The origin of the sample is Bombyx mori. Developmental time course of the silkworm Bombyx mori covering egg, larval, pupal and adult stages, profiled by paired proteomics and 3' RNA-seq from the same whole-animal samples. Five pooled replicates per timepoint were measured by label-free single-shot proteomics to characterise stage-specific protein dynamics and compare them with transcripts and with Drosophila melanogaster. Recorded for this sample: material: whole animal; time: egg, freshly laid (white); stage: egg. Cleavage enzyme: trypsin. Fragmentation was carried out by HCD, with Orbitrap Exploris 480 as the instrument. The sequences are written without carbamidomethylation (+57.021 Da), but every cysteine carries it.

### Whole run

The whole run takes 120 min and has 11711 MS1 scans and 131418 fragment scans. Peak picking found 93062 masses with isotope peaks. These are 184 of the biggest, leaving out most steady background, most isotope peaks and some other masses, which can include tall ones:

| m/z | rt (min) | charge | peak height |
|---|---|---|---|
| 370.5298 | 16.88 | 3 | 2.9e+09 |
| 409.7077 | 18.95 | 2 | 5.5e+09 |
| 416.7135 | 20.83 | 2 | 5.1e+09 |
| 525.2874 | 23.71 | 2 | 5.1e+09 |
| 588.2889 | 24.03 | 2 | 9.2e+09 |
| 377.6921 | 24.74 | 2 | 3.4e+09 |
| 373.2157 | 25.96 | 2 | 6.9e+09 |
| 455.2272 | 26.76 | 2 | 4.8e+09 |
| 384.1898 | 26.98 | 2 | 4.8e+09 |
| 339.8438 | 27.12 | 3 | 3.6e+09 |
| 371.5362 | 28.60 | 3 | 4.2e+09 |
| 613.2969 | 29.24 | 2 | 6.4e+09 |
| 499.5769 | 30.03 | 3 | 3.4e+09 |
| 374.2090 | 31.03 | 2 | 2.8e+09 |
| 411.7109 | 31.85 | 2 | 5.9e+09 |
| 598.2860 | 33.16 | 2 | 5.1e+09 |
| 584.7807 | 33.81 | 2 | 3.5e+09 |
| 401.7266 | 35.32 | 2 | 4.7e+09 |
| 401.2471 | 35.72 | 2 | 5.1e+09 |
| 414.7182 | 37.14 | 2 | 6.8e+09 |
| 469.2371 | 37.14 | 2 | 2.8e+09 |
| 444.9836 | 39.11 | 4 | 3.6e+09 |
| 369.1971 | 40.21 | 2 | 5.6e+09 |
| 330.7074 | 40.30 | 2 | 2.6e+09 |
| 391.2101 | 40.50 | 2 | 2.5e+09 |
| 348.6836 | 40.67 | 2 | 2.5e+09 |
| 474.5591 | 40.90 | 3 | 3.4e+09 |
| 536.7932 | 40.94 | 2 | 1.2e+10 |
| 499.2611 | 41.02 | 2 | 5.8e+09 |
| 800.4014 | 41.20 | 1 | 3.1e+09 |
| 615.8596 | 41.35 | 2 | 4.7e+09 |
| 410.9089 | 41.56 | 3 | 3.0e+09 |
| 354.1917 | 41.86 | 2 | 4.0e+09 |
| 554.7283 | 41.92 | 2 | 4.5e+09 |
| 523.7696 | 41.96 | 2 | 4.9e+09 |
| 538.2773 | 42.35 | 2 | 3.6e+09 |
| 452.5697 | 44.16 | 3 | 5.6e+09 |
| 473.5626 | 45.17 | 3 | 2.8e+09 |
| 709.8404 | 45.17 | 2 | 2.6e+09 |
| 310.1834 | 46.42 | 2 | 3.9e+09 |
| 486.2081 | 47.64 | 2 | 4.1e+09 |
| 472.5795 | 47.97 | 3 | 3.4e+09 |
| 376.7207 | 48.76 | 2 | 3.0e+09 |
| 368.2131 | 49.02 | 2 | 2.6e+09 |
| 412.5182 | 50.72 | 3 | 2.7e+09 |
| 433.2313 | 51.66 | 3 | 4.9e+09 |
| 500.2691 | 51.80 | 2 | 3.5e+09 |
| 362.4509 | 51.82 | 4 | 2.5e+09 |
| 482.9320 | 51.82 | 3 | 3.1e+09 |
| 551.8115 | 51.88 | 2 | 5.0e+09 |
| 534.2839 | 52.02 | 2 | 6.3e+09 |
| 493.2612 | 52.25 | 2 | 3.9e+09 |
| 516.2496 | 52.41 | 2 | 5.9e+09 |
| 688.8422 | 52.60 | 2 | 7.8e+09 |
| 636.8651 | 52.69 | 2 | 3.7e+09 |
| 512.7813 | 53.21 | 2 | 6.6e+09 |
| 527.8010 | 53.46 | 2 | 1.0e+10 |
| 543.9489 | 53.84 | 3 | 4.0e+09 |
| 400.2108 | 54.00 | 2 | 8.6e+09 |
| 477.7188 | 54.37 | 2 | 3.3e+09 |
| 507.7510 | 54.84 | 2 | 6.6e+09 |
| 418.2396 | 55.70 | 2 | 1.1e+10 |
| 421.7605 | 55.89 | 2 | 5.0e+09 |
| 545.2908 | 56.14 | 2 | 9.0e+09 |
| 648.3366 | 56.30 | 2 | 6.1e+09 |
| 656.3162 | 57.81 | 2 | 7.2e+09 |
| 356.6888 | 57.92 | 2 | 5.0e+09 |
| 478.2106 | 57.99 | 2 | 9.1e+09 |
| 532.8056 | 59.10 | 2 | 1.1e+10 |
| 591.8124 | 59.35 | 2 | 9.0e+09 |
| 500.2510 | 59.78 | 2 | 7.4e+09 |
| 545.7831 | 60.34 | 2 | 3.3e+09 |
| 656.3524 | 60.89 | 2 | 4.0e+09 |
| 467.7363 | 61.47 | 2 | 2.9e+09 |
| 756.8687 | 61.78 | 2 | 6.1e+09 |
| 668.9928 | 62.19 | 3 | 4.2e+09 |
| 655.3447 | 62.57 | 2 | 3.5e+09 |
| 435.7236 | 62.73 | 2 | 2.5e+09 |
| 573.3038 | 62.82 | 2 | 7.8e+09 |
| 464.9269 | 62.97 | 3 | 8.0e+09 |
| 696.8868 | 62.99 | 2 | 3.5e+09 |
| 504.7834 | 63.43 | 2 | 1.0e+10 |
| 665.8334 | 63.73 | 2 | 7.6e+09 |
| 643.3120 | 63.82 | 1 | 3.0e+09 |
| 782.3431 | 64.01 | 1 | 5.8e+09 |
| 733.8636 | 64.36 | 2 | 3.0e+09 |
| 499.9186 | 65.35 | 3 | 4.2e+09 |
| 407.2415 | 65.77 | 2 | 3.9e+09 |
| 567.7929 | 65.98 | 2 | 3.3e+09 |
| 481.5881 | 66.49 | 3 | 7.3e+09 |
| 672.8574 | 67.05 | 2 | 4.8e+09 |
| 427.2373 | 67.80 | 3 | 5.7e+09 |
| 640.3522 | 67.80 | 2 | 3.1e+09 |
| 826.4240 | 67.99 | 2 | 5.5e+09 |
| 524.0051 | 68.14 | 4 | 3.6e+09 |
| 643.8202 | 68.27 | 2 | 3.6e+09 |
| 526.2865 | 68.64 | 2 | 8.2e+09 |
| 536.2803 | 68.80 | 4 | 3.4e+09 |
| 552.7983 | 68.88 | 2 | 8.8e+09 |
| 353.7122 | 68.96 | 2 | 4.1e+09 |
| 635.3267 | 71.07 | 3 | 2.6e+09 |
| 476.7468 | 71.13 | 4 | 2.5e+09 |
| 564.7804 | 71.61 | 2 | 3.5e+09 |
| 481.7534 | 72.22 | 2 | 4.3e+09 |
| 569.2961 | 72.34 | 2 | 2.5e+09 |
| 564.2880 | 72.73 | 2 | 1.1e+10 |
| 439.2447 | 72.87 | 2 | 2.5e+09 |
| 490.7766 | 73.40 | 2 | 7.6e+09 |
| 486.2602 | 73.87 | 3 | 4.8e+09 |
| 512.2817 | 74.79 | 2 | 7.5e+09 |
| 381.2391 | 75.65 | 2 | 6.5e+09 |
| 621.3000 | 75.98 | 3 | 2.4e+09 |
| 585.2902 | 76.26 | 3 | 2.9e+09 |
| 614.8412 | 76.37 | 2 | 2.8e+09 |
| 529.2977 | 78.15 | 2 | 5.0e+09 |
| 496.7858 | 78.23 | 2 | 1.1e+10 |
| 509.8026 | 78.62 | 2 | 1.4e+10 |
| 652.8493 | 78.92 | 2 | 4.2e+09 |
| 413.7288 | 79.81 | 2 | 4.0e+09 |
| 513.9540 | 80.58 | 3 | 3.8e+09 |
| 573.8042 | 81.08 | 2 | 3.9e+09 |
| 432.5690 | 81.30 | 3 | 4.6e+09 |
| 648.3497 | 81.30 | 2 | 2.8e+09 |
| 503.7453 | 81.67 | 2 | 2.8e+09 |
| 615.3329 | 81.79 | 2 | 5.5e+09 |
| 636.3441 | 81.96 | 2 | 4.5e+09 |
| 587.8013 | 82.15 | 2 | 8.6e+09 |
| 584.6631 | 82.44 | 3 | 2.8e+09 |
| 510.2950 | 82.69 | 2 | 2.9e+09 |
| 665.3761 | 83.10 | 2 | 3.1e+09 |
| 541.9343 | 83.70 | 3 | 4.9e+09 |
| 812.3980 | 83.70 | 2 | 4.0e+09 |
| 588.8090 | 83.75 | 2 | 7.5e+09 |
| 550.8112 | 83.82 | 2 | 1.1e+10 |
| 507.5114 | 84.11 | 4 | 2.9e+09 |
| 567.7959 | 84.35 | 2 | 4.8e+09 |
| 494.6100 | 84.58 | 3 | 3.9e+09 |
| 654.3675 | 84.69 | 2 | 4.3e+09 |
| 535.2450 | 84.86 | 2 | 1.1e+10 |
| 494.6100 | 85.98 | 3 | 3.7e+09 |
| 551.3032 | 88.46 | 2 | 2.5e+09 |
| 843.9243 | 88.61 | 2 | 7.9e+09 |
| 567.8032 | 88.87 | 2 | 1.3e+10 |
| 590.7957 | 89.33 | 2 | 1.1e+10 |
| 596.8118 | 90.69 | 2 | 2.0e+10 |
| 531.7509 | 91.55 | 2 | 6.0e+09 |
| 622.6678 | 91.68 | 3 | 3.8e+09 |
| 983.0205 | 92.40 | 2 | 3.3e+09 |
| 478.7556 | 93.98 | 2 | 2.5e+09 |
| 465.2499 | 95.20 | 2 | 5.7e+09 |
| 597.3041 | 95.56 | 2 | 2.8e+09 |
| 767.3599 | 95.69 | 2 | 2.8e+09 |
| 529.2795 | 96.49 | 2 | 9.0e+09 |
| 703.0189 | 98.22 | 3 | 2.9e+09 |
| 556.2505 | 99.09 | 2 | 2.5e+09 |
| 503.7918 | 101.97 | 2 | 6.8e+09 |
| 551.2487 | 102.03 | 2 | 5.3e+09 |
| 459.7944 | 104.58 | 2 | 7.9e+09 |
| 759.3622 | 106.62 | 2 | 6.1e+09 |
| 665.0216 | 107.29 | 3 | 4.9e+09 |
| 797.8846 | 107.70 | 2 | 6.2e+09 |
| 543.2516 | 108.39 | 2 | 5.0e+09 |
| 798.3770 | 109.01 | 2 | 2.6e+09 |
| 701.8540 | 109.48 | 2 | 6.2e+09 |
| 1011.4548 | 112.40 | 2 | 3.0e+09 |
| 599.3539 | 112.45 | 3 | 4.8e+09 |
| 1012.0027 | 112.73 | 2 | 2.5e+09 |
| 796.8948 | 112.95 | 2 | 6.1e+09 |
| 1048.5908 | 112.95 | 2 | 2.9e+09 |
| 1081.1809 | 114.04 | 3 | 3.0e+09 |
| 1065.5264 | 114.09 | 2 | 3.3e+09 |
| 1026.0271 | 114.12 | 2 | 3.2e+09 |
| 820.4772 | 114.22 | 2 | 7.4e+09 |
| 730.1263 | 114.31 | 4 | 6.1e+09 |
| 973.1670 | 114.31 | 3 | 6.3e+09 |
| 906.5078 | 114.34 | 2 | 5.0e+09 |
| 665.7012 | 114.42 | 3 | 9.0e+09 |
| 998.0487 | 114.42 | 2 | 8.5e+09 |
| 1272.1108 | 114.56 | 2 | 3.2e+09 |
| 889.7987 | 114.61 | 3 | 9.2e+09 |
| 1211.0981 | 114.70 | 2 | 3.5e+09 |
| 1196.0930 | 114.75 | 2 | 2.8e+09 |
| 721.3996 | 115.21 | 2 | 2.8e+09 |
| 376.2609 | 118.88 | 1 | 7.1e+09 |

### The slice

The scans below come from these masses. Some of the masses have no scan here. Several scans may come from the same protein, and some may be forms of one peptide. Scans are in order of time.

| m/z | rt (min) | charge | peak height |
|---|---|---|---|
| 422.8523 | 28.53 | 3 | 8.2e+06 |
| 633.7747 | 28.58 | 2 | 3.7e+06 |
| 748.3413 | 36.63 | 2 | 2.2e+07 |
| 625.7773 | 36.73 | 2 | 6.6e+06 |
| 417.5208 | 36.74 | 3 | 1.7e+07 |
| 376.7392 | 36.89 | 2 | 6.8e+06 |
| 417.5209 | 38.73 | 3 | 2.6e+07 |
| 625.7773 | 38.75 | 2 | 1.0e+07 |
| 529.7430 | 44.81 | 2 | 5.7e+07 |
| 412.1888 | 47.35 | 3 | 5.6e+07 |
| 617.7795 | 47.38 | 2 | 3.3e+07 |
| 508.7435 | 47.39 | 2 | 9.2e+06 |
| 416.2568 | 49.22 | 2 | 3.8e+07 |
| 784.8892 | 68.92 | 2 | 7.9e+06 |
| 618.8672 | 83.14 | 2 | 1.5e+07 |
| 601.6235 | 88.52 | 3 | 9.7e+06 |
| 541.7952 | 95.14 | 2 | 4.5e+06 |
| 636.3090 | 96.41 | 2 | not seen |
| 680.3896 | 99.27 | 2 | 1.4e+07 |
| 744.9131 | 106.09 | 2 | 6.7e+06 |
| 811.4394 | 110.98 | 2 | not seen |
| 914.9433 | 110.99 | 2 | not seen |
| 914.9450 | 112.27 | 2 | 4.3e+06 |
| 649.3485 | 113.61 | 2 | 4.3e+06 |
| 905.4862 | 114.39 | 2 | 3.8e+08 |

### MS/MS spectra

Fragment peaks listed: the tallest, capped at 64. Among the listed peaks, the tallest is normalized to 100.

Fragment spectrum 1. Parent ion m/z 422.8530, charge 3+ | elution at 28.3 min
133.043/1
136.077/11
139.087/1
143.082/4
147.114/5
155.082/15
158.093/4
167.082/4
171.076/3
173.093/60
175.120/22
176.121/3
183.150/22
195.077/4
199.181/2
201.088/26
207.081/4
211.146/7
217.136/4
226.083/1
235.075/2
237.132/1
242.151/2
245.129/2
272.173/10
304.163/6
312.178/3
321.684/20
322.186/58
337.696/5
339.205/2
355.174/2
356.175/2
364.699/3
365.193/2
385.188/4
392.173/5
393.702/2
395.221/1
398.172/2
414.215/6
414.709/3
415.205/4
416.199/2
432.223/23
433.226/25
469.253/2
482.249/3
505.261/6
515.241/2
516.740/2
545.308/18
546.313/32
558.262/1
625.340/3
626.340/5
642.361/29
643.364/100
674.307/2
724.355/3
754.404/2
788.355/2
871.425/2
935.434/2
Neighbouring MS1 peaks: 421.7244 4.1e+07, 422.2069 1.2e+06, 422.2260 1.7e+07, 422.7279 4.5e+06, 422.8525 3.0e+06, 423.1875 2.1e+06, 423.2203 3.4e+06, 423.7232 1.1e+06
Fragment ions: 175.12 [y1], 312.18 [y2], 674.31 [y5], 788.36 [y6], 516.74 [y8++], 235.08 [b2], 158.09 [y1-NH3], 482.25 [y4-CH4SO], 724.36 [y6-CH4SO], 871.43 [y7-CH4SO], 171.08 [b2-CH4SO], 207.08 [a2], 176.12 [y1 M+1]
Best hit: M(+15.99)SPFNQSM(+15.99)HR (90%)

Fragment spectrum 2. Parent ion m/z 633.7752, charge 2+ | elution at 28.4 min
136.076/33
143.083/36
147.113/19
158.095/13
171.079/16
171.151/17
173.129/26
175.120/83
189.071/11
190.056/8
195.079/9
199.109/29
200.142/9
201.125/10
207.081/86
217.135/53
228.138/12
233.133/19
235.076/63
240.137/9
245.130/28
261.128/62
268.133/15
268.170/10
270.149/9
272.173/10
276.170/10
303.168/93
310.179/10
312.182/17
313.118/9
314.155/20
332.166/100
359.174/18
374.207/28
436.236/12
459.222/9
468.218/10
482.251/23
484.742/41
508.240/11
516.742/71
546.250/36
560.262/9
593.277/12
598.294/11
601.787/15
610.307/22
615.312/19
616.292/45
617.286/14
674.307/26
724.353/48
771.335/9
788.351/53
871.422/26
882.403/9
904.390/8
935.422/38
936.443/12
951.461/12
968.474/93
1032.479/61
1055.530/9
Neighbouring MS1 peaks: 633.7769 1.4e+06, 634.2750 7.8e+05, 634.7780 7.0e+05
The same neutral mass as scan 1, at another charge and at about the same time. Recurring here: scan 1's b2, y1, y2, y5, y6 and y8++.
Fragment ions: 175.12 [y1], 312.18 [y2], 459.22 [y3], 546.25 [y4], 674.31 [y5], 788.35 [y6], 935.42 [y7], 468.22 [y7++], 1032.48 [y8], 516.74 [y8++], 560.26 [y9++], 235.08 [b2], 158.10 [y1-NH3], 482.25 [y4-CH4SO], 610.31 [y5-CH4SO], 724.35 [y6-CH4SO], 771.34 [y6-NH3], 871.42 [y7-CH4SO], 968.47 [y8-CH4SO], 484.74 [y8-CH4SO++], 171.08 [b2-CH4SO], 268.13 [b3-CH4SO], 207.08 [a2], 359.17 [internal-PFN]
Best hit: M(+15.99)SPFNQSM(+15.99)HR (99%)

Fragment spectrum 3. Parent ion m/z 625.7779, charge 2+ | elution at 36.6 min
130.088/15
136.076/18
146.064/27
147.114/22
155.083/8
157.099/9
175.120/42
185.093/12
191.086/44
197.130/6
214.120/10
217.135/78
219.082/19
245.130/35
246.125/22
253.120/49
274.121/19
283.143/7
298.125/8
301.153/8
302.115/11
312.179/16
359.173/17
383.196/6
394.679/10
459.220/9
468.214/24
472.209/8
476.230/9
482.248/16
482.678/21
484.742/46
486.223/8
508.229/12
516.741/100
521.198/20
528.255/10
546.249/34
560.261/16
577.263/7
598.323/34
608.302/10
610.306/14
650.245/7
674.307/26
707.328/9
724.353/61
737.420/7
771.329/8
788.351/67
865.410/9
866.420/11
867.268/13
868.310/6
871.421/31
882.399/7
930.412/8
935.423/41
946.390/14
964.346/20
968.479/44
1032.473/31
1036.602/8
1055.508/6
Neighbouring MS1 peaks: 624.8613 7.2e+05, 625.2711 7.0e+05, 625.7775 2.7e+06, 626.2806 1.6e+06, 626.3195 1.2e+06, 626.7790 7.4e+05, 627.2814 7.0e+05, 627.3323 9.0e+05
Against scan 2, the neutral mass is about 15.99 Da lighter. The peaks in common include scan 2's y4, y5, y6, y7, y7++, y8, y8++ and y9++. Moved by the same mass: scan 2's b2 to 219.08.
Fragment ions: 175.12 [y1], 312.18 [y2], 459.22 [y3], 546.25 [y4], 674.31 [y5], 788.35 [y6], 394.68 [y6++], 935.42 [y7], 468.21 [y7++], 1032.47 [y8], 516.74 [y8++], 560.26 [y9++], 219.08 [b2], 482.25 [y4-CH4SO], 610.31 [y5-CH4SO], 724.35 [y6-CH4SO], 771.33 [y6-NH3], 871.42 [y7-CH4SO], 968.48 [y8-CH4SO], 484.74 [y8-CH4SO++], 508.23 [y8-NH3++], 1055.51 [y9-CH4SO], 528.26 [y9-CH4SO++], 298.13 [b3-H2O], 191.09 [a2], 359.17 [internal-PFN]
Best hit: MSPFNQSM(+15.99)HR (99%)

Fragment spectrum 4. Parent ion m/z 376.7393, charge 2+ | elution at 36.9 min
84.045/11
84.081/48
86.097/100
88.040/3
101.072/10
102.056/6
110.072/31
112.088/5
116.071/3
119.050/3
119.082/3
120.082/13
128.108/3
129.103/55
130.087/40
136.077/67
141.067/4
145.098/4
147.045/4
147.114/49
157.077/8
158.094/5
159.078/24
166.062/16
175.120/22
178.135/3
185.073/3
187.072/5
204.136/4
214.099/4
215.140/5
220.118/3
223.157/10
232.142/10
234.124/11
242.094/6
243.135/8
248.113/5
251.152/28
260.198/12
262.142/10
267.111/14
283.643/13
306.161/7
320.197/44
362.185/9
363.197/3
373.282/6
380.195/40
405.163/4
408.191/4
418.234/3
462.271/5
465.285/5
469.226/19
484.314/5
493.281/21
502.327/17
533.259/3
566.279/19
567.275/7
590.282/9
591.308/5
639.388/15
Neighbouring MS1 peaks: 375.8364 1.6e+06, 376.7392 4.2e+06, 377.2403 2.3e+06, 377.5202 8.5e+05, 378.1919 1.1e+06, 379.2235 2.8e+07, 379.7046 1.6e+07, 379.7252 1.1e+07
Fragment ions: none made
Best hit: unknown

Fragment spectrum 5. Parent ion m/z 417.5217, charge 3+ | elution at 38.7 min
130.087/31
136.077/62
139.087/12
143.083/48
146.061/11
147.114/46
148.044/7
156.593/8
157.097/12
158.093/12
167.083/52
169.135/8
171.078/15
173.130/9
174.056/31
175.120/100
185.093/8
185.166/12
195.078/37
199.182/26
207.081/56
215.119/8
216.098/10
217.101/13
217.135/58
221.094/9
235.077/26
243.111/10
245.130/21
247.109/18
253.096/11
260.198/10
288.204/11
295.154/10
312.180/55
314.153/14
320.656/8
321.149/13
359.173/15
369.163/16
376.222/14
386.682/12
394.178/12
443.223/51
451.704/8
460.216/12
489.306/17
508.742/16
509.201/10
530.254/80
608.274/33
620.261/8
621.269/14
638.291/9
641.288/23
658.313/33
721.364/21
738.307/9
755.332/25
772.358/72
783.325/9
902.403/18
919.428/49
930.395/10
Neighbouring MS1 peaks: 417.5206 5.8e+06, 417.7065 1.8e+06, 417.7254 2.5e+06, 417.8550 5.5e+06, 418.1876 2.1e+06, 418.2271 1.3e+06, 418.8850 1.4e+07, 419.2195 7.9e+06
Relative to scan 2, this peptide measures about 15.99 Da lighter. The peaks in common include scan 2's b2, y1 and y2. Shifted by that mass: that scan's y3 to 443.22, y4 to 530.25, y5 to 658.31, y6 to 772.36, y7 to 919.43.
Fragment ions: 175.12 [y1], 312.18 [y2], 156.59 [y2++], 443.22 [y3], 530.25 [y4], 658.31 [y5], 772.36 [y6], 386.68 [y6++], 919.43 [y7], 460.22 [y7++], 508.74 [y8++], 235.08 [b2], 158.09 [y1-NH3], 295.15 [y2-NH3], 641.29 [y5-NH3], 320.66 [y5-H2O++], 321.15 [y5-NH3++], 755.33 [y6-NH3], 902.40 [y7-NH3], 451.70 [y7-NH3++], 171.08 [b2-CH4SO], 207.08 [a2], 157.10 [internal-SP-CO], 167.08 [internal-SP-H2O], 185.09 [internal-SP], 216.10 [internal-QS], 217.14 [internal-PF-CO], 243.11 [internal-NQ], 245.13 [internal-PF], 359.17 [internal-PFN]
Best hit: M(+15.99)SPFNQSMHR (99%)

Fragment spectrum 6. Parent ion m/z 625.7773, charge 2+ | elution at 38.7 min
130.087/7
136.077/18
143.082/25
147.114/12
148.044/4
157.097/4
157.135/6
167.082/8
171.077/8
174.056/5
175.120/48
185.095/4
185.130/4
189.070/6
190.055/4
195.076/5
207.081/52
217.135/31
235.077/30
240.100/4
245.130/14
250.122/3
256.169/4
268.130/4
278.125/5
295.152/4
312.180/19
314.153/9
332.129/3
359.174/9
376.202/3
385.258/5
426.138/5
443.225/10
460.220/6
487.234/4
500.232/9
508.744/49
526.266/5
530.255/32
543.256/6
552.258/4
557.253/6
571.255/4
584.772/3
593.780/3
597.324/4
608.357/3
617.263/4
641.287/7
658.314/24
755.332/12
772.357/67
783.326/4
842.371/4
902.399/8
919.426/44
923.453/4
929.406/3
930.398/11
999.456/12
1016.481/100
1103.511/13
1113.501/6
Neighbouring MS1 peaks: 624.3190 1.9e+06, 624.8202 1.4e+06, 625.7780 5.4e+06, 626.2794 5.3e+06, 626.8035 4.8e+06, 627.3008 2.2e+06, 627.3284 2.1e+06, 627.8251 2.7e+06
The same neutral mass as scan 5, at another charge and at about the same time. Recurring here: scan 5's y2, y3, y4, y5, y6, y7, y7++ and y8++.
Fragment ions: 175.12 [y1], 312.18 [y2], 443.23 [y3], 530.26 [y4], 658.31 [y5], 772.36 [y6], 919.43 [y7], 460.22 [y7++], 1016.48 [y8], 508.74 [y8++], 1103.51 [y9], 552.26 [y9++], 235.08 [b2], 332.13 [b3], 295.15 [y2-NH3], 641.29 [y5-NH3], 755.33 [y6-NH3], 902.40 [y7-NH3], 999.46 [y8-NH3], 500.23 [y8-NH3++], 543.26 [y9-H2O++], 171.08 [b2-CH4SO], 268.13 [b3-CH4SO], 207.08 [a2], 593.78 [precursor-CH4SO++], 617.26 [precursor-NH3++], 157.10 [internal-SP-CO], 167.08 [internal-SP-H2O], 185.10 [internal-SP], 217.14 [internal-PF-CO], 245.13 [internal-PF], 359.17 [internal-PFN], 487.23 [internal-PFNQ]
Best hit: M(+15.99)SPFNQSMHR (99%)

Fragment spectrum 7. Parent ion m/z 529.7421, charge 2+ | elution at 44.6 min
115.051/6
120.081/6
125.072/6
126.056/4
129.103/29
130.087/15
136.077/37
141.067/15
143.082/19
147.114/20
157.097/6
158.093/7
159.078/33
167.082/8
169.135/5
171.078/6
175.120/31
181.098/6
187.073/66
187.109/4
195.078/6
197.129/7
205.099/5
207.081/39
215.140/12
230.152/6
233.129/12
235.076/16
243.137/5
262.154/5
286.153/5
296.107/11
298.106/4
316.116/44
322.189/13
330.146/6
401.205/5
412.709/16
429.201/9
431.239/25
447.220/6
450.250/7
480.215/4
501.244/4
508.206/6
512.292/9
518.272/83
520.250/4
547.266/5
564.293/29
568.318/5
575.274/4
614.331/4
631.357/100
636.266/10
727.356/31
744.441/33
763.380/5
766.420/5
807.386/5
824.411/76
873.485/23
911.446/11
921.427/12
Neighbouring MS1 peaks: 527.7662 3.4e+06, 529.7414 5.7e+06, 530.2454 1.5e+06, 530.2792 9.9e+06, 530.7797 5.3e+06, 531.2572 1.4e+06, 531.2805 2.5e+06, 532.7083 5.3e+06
Fragment ions: 175.12 [y1], 322.19 [y2], 450.25 [y3], 564.29 [y4], 727.36 [y5], 824.41 [y6], 412.71 [y6++], 911.45 [y7], 235.08 [b2], 158.09 [y1-NH3], 547.27 [y4-NH3], 807.39 [y6-NH3], 447.22 [y7-H2O++], 171.08 [b2-CH4SO], 207.08 [a2], 120.08 [immonium F], 136.08 [immonium Y]
Best hit: M(+15.99)SPYNQFR (99%)
Further peaks fit a co-eluting peptide: GEEILSGAQR [z=2] - 187.07 [b2], 316.12 [b3], 429.20 [b4], 431.24 [y4], 518.27 [y5], 631.36 [y6], 744.44 [y7], 873.49 [y8]

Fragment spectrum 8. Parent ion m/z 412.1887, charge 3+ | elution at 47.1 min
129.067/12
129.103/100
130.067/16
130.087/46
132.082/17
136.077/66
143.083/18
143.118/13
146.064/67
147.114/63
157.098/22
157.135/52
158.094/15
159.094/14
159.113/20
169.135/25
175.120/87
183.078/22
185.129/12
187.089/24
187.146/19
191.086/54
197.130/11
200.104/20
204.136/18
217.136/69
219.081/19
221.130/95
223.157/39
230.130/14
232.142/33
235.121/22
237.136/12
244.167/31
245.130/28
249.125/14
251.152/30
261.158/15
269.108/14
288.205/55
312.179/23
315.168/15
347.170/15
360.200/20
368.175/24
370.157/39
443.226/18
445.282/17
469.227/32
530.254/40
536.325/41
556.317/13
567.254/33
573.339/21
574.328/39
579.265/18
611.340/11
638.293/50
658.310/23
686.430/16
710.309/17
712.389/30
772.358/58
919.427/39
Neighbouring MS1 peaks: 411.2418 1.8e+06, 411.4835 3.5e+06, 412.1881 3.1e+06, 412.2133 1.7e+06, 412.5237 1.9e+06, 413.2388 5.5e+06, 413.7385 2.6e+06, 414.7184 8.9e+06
Relative to scan 6, this peptide measures about 16.00 Da lighter. Recurring here: scan 6's y1, y2, y3, y4, y5, y6 and y7. Shifted by that mass: scan 6's b2 to 219.08.
Fragment ions: 175.12 [y1], 312.18 [y2], 443.23 [y3], 530.25 [y4], 658.31 [y5], 772.36 [y6], 919.43 [y7], 219.08 [b2], 158.09 [y1-NH3], 191.09 [a2]
Best hit: MSPFNQSMHR (99%)

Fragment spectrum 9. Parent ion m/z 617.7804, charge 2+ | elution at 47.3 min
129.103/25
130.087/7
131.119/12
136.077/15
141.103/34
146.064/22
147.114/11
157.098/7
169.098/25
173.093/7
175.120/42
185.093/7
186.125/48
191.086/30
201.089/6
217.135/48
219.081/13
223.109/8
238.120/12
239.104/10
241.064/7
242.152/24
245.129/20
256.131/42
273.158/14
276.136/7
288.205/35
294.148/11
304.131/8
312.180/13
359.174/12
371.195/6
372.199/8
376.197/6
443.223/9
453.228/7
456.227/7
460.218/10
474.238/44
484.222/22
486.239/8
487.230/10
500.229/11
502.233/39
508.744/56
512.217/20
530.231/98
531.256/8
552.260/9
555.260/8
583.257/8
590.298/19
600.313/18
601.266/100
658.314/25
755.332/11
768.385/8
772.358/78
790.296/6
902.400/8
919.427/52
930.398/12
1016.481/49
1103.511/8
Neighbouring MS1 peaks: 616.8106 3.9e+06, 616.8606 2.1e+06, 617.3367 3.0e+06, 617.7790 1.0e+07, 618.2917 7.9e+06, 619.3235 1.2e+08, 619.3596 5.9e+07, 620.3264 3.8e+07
Same neutral mass as scan 8, at another charge and at about the same time. Recurring here: scan 8's b2, y1, y2, y3, y5, y6 and y7.
Fragment ions: 175.12 [y1], 312.18 [y2], 443.22 [y3], 658.31 [y5], 772.36 [y6], 919.43 [y7], 460.22 [y7++], 1016.48 [y8], 508.74 [y8++], 1103.51 [y9], 552.26 [y9++], 219.08 [b2], 755.33 [y6-NH3], 902.40 [y7-NH3], 500.23 [y8-NH3++], 191.09 [a2], 359.17 [internal-PFN], 487.23 [internal-PFNQ]
Best hit: MSPFNQSMHR (99%)

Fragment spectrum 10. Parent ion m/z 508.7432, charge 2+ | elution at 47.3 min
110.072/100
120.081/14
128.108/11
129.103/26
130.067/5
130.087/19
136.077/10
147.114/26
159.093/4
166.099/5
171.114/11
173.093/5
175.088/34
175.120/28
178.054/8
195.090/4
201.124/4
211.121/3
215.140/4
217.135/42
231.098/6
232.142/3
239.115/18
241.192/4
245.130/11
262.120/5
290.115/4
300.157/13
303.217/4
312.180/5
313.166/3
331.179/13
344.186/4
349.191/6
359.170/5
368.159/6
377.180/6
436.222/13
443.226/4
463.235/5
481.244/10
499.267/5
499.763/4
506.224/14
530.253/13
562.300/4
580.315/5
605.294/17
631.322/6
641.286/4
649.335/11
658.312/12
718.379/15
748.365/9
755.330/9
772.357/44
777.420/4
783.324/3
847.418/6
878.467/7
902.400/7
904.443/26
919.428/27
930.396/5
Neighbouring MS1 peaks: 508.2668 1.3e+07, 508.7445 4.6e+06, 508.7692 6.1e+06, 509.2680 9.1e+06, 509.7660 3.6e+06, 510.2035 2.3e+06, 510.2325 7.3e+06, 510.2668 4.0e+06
Compared with scan 8, the neutral mass is about 218.07 Da lighter. Recurring here: that scan's y1, y2, y4, y5, y6 and y7.
Fragment ions: 175.12 [y1], 312.18 [y2], 530.25 [y4], 658.31 [y5], 772.36 [y6], 919.43 [y7], 245.13 [b2], 359.17 [b3], 641.29 [y5-NH3], 755.33 [y6-NH3], 902.40 [y7-NH3], 217.14 [a2], 331.18 [a3], 262.12 [internal-FN], 110.07 [immonium H], 120.08 [immonium F]
Best hit: PFNQSMHR (99%)

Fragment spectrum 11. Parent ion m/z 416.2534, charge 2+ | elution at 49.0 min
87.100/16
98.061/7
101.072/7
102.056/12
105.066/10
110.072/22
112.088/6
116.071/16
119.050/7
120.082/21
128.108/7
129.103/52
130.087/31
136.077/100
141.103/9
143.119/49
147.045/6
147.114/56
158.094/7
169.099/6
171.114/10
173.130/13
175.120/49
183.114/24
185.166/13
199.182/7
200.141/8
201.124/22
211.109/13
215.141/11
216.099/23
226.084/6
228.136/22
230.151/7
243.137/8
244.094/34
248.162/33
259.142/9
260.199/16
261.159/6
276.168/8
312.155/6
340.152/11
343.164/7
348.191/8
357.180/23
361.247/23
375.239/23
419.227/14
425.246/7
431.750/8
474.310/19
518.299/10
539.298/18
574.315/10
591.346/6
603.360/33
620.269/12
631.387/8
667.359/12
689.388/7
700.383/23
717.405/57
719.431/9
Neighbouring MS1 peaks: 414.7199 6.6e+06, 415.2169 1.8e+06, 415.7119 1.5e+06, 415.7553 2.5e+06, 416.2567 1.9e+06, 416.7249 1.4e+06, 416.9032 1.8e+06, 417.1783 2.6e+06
Fragment ions: 147.11 [y1], 261.16 [y3], 348.19 [y4], 419.23 [y5], 518.30 [y6], 631.39 [y7], 201.12 [b2], 129.10 [y1-H2O], 130.09 [y1-NH3], 183.11 [b2-H2O], 173.13 [a2]
Best hit: LSLVASGGK (99%)

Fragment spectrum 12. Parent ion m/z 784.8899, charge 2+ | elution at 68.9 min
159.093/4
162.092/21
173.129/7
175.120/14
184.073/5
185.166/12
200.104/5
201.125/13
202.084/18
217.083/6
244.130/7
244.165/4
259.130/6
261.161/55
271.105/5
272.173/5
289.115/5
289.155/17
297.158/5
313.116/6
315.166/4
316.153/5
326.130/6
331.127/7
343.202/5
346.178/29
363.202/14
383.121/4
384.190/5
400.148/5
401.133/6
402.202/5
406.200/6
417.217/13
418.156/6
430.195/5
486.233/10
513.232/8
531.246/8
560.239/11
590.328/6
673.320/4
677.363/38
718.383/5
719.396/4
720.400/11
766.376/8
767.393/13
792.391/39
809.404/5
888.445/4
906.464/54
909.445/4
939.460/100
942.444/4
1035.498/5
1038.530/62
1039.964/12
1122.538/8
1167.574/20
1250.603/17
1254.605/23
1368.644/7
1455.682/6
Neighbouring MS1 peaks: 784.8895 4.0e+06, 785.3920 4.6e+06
Fragment ions: 175.12 [y1], 363.20 [y3], 590.33 [y5], 677.36 [y6], 792.39 [y7], 939.46 [y8], 1038.53 [y9], 1167.57 [y10], 1254.61 [y11], 1368.64 [y12], 1455.68 [y13], 201.13 [b2], 315.17 [b3], 402.20 [b4], 531.25 [b5], 346.18 [y3-NH3], 297.16 [b3-H2O], 384.19 [b4-H2O], 513.23 [b5-H2O], 173.13 [a2], 184.07 [internal-SN-H2O], 202.08 [internal-SN], 217.08 [internal-SE], 271.11 [internal-SNS-H2O], 289.12 [internal-SNS], 313.12 [internal-NSE-H2O], 316.15 [internal-SEV], 331.13 [internal-NSE], 430.20 [internal-NSEV]
Best hit: LSNSEVFDSNITSR (90%)

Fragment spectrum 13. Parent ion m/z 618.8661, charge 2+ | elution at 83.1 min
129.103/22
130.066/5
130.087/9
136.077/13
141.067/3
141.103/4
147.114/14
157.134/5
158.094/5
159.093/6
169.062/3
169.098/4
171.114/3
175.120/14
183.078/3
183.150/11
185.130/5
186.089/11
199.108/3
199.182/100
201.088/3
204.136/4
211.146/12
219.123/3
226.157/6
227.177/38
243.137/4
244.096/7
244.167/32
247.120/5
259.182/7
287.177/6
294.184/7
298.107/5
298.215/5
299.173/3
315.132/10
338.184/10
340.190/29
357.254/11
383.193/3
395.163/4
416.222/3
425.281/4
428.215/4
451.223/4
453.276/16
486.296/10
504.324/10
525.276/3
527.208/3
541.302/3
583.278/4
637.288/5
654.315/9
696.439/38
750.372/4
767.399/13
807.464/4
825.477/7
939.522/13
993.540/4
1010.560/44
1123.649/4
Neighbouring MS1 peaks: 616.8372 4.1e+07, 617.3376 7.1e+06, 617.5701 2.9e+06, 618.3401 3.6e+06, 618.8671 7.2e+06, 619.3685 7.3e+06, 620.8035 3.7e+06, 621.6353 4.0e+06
Fragment ions: 147.11 [y1], 244.17 [y2], 357.25 [y3], 486.30 [y4], 696.44 [y6], 825.48 [y7], 939.52 [y8], 1010.56 [y9], 1123.65 [y10], 227.18 [b2], 298.22 [b3], 541.30 [b5], 129.10 [y1-H2O], 130.09 [y1-NH3], 226.16 [y2-H2O], 807.46 [y7-H2O], 993.54 [y9-NH3], 199.18 [a2], 157.13 [internal-IA-CO], 158.09 [internal-AN-CO], 183.15 [internal-PI-CO], 185.13 [internal-IA], 186.09 [internal-AN], 211.15 [internal-PI], 243.14 [internal-IE], 244.10 [internal-NE], 299.17 [internal-IAN], 315.13 [internal-ANE], 340.19 [internal-EPI], 428.22 [internal-IANE], 453.28 [internal-PIEL]
Best hit: IIANEPIELPK (99%)

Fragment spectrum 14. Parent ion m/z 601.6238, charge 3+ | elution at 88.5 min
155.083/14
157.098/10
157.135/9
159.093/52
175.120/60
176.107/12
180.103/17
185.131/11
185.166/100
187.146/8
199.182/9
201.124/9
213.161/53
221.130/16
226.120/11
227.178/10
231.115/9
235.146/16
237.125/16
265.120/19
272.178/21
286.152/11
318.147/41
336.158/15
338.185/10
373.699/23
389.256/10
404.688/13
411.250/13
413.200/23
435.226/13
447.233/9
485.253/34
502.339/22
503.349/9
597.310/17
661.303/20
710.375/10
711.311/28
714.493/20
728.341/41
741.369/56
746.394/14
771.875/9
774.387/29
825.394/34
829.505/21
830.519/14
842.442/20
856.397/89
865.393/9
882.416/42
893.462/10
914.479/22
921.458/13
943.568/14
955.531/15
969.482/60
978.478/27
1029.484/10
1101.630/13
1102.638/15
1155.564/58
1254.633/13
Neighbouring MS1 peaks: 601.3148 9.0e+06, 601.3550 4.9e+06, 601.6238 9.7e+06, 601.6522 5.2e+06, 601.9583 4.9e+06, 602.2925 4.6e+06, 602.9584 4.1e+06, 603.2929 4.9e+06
Fragment ions: 175.12 [y1], 338.19 [y2], 485.25 [y3], 728.34 [y5], 825.39 [y6], 413.20 [y6++], 882.42 [y7], 1029.48 [y8], 771.88 [y12++], 661.30 [b5], 774.39 [b6], 921.46 [b7], 978.48 [b8], 711.31 [y5-NH3], 404.69 [y6-NH3++], 865.39 [y7-NH3], 914.48 [b8-CH4SO], 746.39 [a6], 893.46 [a7]
Best hit: LM(+15.99)DRELFGPQDFYR (99%)
Further peaks fit a co-eluting peptide: VGTNDIVLTLR [z=2] - 157.10 [b2], 389.26 [y3], 502.34 [y4], 714.49 [y6], 943.57 [y8], 1101.63 [y10]

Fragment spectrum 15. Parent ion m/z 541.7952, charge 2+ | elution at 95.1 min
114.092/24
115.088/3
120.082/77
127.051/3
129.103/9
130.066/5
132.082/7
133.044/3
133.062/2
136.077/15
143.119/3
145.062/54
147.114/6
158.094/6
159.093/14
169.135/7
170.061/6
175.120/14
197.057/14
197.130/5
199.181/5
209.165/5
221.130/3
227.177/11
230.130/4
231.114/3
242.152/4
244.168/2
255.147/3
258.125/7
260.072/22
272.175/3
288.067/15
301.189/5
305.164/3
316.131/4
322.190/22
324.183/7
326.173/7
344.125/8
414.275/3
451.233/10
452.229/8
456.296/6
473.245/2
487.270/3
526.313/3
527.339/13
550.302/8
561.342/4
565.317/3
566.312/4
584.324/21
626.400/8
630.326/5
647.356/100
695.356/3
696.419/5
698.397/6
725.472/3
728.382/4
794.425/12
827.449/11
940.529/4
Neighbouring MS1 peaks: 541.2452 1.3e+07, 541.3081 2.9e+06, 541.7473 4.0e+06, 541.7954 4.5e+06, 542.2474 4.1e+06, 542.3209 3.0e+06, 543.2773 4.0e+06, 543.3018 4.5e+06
Fragment ions: 147.11 [y1], 487.27 [y4], 584.32 [y5], 258.13 [b2], 129.10 [y1-H2O], 695.36 [y6-NH3], 230.13 [a2], 159.09 [immonium W]
Best hit: WALQPPGWK (55%); or something else (45%)

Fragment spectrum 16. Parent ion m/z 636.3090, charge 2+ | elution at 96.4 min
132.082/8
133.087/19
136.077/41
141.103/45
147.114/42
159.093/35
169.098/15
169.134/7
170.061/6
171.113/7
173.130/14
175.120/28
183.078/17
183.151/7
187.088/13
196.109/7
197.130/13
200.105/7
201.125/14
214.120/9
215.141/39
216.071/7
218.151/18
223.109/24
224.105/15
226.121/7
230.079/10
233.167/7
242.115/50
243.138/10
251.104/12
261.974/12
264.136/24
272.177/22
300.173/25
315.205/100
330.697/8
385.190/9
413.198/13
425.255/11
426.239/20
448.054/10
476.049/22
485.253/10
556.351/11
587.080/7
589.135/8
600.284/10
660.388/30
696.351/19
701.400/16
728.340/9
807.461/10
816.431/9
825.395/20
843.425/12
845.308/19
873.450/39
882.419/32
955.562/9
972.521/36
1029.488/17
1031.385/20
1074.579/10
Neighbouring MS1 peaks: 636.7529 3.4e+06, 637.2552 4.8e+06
Relative to scan 14, this peptide measures about 531.25 Da lighter. Shared peaks include that scan's y1, y3, y5, y6, y6++, y7 and y8. Shifted by that mass: scan 14's b6 to 243.14 (b2 here).
Fragment ions: 175.12 [y1], 485.25 [y3], 600.28 [y4], 728.34 [y5], 825.40 [y6], 413.20 [y6++], 882.42 [y7], 1029.49 [y8], 243.14 [b2], 215.14 [a2], 136.08 [immonium Y]
Best hit: ELFGPQDFYR (99%)

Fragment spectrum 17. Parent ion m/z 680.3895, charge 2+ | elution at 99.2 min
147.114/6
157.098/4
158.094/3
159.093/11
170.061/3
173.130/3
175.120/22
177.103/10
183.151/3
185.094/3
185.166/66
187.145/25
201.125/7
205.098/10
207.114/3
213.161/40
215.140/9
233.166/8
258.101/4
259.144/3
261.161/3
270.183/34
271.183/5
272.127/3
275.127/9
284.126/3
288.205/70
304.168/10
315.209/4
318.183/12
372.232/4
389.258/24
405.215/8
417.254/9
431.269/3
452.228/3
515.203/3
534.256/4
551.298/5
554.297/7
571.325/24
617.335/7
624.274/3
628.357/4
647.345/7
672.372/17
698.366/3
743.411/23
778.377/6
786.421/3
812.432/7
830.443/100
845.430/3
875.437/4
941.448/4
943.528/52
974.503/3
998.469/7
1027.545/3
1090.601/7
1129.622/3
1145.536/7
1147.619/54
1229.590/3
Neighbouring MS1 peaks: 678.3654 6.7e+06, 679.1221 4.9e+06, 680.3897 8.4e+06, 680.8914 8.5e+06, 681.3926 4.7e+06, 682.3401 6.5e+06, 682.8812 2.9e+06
Fragment ions: 175.12 [y1], 288.21 [y2], 571.33 [y5], 672.37 [y6], 743.41 [y7], 830.44 [y8], 943.53 [y9], 1090.60 [y10], 1147.62 [y11], 213.16 [b2], 270.18 [b3], 417.25 [b4], 158.09 [y1-NH3], 554.30 [y5-NH3], 812.43 [y8-H2O], 185.17 [a2], 389.26 [a4], 157.10 [internal-VG], 173.13 [internal-IS-CO], 177.10 [internal-GF-CO], 201.13 [internal-IS], 205.10 [internal-GF], 233.17 [internal-FI-CO], 261.16 [internal-FI], 284.13 [internal-PAD], 304.17 [internal-VGF], 318.18 [internal-GFI], 405.22 [internal-GFIS]
Best hit: LVGFISATPADLR (99%)

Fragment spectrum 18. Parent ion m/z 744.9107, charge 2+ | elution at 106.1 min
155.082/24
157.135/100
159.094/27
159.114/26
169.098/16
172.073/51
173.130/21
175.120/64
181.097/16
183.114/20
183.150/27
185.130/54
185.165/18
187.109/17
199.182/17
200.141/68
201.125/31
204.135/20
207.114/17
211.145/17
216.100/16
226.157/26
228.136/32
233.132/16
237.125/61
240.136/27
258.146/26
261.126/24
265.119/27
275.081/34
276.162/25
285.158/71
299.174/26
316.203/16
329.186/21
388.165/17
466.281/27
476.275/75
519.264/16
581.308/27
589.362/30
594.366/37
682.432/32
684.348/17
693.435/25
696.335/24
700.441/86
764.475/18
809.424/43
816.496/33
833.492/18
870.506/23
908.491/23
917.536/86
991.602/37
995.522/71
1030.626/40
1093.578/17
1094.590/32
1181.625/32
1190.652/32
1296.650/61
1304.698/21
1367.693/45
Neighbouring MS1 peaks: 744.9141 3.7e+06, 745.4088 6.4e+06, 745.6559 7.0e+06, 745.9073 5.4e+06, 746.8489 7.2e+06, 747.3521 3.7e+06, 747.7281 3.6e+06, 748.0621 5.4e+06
Fragment ions: 476.28 [y4], 589.36 [y5], 816.50 [y7], 917.54 [y8], 1030.63 [y9], 1190.65 [y10], 1304.70 [y11], 185.13 [b2], 299.17 [b3], 258.15 [y2-H2O], 157.14 [a2], 329.19 [internal-LTN]
Best hit: ALNCLTNLISIEK (99%)

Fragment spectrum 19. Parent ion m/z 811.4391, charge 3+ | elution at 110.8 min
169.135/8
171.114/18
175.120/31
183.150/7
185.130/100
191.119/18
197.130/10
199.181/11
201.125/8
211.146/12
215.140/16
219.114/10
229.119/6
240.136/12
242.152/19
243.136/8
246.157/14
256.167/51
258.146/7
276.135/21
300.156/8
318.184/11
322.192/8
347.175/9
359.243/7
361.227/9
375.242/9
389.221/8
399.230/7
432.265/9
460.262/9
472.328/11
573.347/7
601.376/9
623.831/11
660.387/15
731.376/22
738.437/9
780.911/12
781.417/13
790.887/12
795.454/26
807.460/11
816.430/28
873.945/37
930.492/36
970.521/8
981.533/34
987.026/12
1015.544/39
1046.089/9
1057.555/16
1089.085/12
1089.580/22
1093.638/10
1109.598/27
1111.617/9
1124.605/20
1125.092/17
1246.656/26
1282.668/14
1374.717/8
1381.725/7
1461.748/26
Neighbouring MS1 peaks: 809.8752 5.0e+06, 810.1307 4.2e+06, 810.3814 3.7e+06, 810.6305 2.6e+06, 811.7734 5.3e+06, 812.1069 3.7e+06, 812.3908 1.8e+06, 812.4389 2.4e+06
Fragment ions: 175.12 [y1], 246.16 [y2], 359.24 [y3], 472.33 [y4], 601.38 [y5], 738.44 [y6], 795.45 [y7], 981.53 [y8], 1109.60 [y9], 1246.66 [y10], 623.83 [y10++], 1374.72 [y11], 1461.75 [y12], 731.38 [y12++], 780.91 [y13++], 816.43 [y14++], 873.95 [y15++], 930.49 [y16++], 987.03 [y17++], 1015.54 [y18++], 1089.09 [y19++], 1124.61 [y20++], 185.13 [b2], 256.17 [b3], 460.26 [b5], 573.35 [b6], 389.22 [y7-H2O++], 432.27 [a5], 171.11 [internal-GL], 191.12 [internal-AF-CO], 201.13 [internal-LD-CO], 215.14 [internal-EL-CO], 219.11 [internal-AF], 229.12 [internal-LD], 240.14 [internal-AVS-H2O], 243.14 [internal-EL], 258.15 [internal-AVS], 276.14 [internal-AFG], 300.16 [internal-LDA], 318.18 [internal-FGL], 347.18 [internal-AAFG], 399.23 [internal-GLLD], 781.42 [y13++ M+1], 1089.58 [y19++ M+1]
Best hit: LAAFGLLDAVSQHQWGHELIAR (99%)

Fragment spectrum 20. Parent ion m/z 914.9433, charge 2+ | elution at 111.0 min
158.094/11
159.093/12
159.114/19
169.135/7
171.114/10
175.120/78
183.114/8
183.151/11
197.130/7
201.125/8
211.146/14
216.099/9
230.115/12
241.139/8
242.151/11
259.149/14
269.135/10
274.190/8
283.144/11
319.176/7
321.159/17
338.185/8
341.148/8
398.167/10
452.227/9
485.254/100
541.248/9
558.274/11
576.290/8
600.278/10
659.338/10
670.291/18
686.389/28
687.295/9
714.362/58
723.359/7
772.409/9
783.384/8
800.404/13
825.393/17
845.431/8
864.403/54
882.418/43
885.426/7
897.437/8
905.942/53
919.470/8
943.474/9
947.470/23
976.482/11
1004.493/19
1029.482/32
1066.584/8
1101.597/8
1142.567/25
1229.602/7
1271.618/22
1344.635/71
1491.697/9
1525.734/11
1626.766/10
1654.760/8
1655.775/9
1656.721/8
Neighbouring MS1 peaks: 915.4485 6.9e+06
Against scan 14, this peptide measures about 26.02 Da heavier. Recurring here: scan 14's y1, y2, y3, y6, y7 and y8. Moved by the same mass: scan 14's b6 to 800.40, b7 to 947.47, b8 to 1004.49.
Fragment ions: 175.12 [y1], 338.19 [y2], 485.25 [y3], 600.28 [y4], 825.39 [y6], 882.42 [y7], 1029.48 [y8], 1142.57 [y9], 1271.62 [y10], 714.36 [y11++], 558.27 [b4], 800.40 [b6], 947.47 [b7], 1004.49 [b8], 1229.60 [b10], 1344.64 [b11], 1491.70 [b12], 1654.76 [b13], 158.09 [y1-NH3], 321.16 [y2-NH3], 864.40 [y7-H2O], 269.14 [b2-H2O], 541.25 [b4-NH3], 670.29 [b5-NH3], 783.38 [b6-NH3], 259.15 [a2], 772.41 [a6], 919.47 [a7], 1626.77 [a13], 905.94 [precursor-H2O++], 283.14 [internal-GPQ], 341.15 [internal-PQD], 398.17 [internal-GPQD], 1655.78 [b13 M+1]
Best hit: (+26.02)-LM(+15.99)DRELFGPQDFYR (85%); or something else (15%)

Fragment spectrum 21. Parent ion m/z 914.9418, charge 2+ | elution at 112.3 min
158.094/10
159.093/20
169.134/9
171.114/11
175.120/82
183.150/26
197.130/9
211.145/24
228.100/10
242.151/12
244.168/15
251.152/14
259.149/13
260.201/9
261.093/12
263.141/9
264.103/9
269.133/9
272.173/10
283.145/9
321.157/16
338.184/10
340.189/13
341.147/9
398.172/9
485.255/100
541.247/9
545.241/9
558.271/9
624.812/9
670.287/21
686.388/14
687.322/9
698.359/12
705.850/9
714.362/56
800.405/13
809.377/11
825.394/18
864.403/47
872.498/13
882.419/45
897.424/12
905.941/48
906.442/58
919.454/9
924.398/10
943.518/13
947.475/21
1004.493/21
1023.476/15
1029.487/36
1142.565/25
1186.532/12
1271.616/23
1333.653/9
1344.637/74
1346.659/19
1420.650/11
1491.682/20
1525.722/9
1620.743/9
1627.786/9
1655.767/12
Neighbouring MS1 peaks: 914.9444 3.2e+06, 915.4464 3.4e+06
The same precursor as scan 20. Recurring here: that scan's y2, y3, y6, y7, y8, y9, y10 and y11++.
Fragment ions: 175.12 [y1], 338.18 [y2], 485.26 [y3], 825.39 [y6], 882.42 [y7], 1029.49 [y8], 1142.57 [y9], 1271.62 [y10], 714.36 [y11++], 558.27 [b4], 687.32 [b5], 800.41 [b6], 947.48 [b7], 1004.49 [b8], 1344.64 [b11], 158.09 [y1-NH3], 321.16 [y2-NH3], 864.40 [y7-H2O], 705.85 [y11-NH3++], 1525.72 [y12-NH3], 269.13 [b2-H2O], 541.25 [b4-NH3], 670.29 [b5-NH3], 259.15 [a2], 905.94 [precursor-H2O++], 906.44 [precursor-NH3++], 341.15 [internal-PQD], 398.17 [internal-GPQD]
Best hit: (+26.02)-LM(+15.99)DRELFGPQDFYR (85%); or something else (15%)

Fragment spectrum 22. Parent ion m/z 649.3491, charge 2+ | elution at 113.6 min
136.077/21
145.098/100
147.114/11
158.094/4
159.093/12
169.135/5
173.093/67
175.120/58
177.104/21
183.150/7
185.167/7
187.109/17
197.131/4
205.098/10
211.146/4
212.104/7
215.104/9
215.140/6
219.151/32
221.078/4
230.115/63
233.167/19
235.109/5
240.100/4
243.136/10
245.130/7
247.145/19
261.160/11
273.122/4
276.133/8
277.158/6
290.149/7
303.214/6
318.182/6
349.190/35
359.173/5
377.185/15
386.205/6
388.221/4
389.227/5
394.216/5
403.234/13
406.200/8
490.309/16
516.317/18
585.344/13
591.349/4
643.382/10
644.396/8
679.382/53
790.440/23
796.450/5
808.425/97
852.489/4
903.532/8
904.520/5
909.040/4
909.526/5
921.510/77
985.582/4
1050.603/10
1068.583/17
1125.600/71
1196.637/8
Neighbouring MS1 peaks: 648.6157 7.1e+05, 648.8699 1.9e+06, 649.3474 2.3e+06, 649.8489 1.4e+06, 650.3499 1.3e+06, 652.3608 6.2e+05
Fragment ions: 175.12 [y1], 290.15 [y2], 403.23 [y3], 516.32 [y4], 679.38 [y5], 808.43 [y6], 921.51 [y7], 1068.58 [y8], 1125.60 [y9], 1196.64 [y10], 173.09 [b2], 230.12 [b3], 377.19 [b4], 158.09 [y1-NH3], 273.12 [y2-NH3], 386.21 [y3-NH3], 212.10 [b3-H2O], 359.17 [b4-H2O], 145.10 [a2], 349.19 [a4], 177.10 [internal-GF-CO], 205.10 [internal-GF], 215.14 [internal-IE-CO], 233.17 [internal-FI-CO], 243.14 [internal-IE], 261.16 [internal-FI], 277.16 [internal-YL], 318.18 [internal-GFI], 406.20 [internal-IEY], 136.08 [immonium Y]
Best hit: TAGFIEYLLDR (99%)

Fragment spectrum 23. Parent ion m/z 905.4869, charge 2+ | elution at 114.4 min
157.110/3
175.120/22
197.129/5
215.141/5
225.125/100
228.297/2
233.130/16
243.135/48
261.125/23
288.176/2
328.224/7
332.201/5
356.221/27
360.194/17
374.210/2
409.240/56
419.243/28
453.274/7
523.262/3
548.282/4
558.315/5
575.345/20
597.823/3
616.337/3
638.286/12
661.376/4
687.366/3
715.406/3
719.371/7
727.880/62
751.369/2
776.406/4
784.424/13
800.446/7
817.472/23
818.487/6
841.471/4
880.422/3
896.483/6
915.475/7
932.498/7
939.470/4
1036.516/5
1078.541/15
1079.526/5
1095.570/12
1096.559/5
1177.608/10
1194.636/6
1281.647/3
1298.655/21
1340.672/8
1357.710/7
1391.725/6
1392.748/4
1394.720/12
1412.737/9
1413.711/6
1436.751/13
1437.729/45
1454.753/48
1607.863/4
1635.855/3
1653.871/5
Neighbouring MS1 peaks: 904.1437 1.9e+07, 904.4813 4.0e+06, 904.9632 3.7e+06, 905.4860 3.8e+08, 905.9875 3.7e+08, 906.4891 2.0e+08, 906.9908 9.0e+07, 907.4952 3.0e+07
Fragment ions: 175.12 [y1], 419.24 [y3], 575.35 [y4], 817.47 [y6], 932.50 [y7], 1095.57 [y8], 548.28 [y8++], 1194.64 [y9], 597.82 [y9++], 1357.71 [y10], 1454.75 [y11], 727.88 [y11++], 784.42 [y12++], 243.14 [b2], 356.22 [b3], 453.27 [b4], 616.34 [b5], 715.41 [b6], 1391.73 [b11], 1635.86 [b13], 157.11 [y1-H2O], 558.32 [y4-NH3], 687.37 [y5-NH3], 800.45 [y6-NH3], 915.48 [y7-NH3], 1078.54 [y8-NH3], 1177.61 [y9-NH3], 1340.67 [y10-NH3], 1436.75 [y11-H2O], 1437.73 [y11-NH3], 719.37 [y11-NH3++], 225.13 [b2-H2O], 215.14 [a2], 328.22 [a3], 1607.86 [a13], 896.48 [precursor-H2O++], 233.13 [internal-PY-CO], 261.13 [internal-PY], 360.19 [internal-PYV], 374.21 [internal-LPY], 523.26 [internal-PYVY], 638.29 [internal-PYVYD], 751.37 [internal-PYVYDL]
Best hit: (+42.01)-SILPYVYDLERPFR (99%)

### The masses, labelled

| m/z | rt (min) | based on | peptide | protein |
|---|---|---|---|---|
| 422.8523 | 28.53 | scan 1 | M(+15.99)SPFNQSM(+15.99)HR | SHSP domain-containing protein (A0A8R1WFA8) |
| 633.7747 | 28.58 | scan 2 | M(+15.99)SPFNQSM(+15.99)HR | SHSP domain-containing protein (A0A8R1WFA8) |
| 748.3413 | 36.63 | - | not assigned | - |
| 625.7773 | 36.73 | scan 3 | MSPFNQSM(+15.99)HR | SHSP domain-containing protein (A0A8R1WFA8) |
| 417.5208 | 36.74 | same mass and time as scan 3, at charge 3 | MSPFNQSM(+15.99)HR | SHSP domain-containing protein (A0A8R1WFA8) |
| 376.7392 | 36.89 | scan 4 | not assigned | - |
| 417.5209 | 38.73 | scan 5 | M(+15.99)SPFNQSMHR | SHSP domain-containing protein (A0A8R1WFA8) |
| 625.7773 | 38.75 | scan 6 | M(+15.99)SPFNQSMHR | SHSP domain-containing protein (A0A8R1WFA8) |
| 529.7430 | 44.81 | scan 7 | M(+15.99)SPYNQFR | SHSP domain-containing protein (A0A8R1WFA8) |
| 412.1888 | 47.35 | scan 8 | MSPFNQSMHR | SHSP domain-containing protein (A0A8R1WFA8) |
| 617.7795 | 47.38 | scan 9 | MSPFNQSMHR | SHSP domain-containing protein (A0A8R1WFA8) |
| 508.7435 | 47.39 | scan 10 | PFNQSMHR | SHSP domain-containing protein (A0A8R1WFA8) |
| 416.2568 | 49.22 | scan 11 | LSLVASGGK | 26S proteasome non-ATPase regulatory subunit 5 (A0A8R2APU6) |
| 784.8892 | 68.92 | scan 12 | LSNSEVFDSNITSR | 26S proteasome non-ATPase regulatory subunit 5 (A0A8R2APU6) |
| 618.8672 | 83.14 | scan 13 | IIANEPIELPK | Glycylpeptide N-tetradecanoyltransferase (A0A8R2AJZ5) |
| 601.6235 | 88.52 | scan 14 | LM(+15.99)DRELFGPQDFYR | SHSP domain-containing protein (A0A8R1WFA8) |
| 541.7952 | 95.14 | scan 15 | WALQPPGWK (uncertain) | Glycylpeptide N-tetradecanoyltransferase (A0A8R2AJZ5), if the peptide is right |
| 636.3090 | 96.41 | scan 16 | ELFGPQDFYR | SHSP domain-containing protein (A0A8R1WFA8) |
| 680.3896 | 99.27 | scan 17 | LVGFISATPADLR | Glycylpeptide N-tetradecanoyltransferase (A0A8R2AJZ5) |
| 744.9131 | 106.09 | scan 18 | ALNCLTNLISIEK | 26S proteasome non-ATPase regulatory subunit 5 (A0A8R2APU6) |
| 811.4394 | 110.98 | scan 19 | LAAFGLLDAVSQHQWGHELIAR | 26S proteasome non-ATPase regulatory subunit 5 (A0A8R2APU6) |
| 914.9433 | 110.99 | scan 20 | (+26.02)-LM(+15.99)DRELFGPQDFYR | SHSP domain-containing protein (A0A8R1WFA8) |
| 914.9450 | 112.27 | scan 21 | (+26.02)-LM(+15.99)DRELFGPQDFYR | SHSP domain-containing protein (A0A8R1WFA8) |
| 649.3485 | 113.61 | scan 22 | TAGFIEYLLDR | 26S proteasome non-ATPase regulatory subunit 5 (A0A8R2APU6) |
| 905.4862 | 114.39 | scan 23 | (+42.01)-SILPYVYDLERPFR | SHSP domain-containing protein (A0A8R1WFA8) |

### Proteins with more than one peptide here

- Scans 1, 2, 3, 5, 6, 7, 8, 9, 10, 14, 16, 20, 21 and 23: 6 peptides of SHSP domain-containing protein (101736652, A0A8R1WFA8). These scans cover residues 2-39 and 44-51 of its 210 residues.
- Scans 11, 12, 18, 19 and 22: 5 peptides of 26S proteasome non-ATPase regulatory subunit 5 (A0A8R2APU6). These scans cover residues 325-333, 356-368, 416-448 and 467-480 of its 504 residues.
- Scans 13 and 17: 2 peptides of Glycylpeptide N-tetradecanoyltransferase (101735807, A0A8R2AJZ5). These scans cover residues 104-114 and 196-208 of its 470 residues. Scan 15 may belong here too.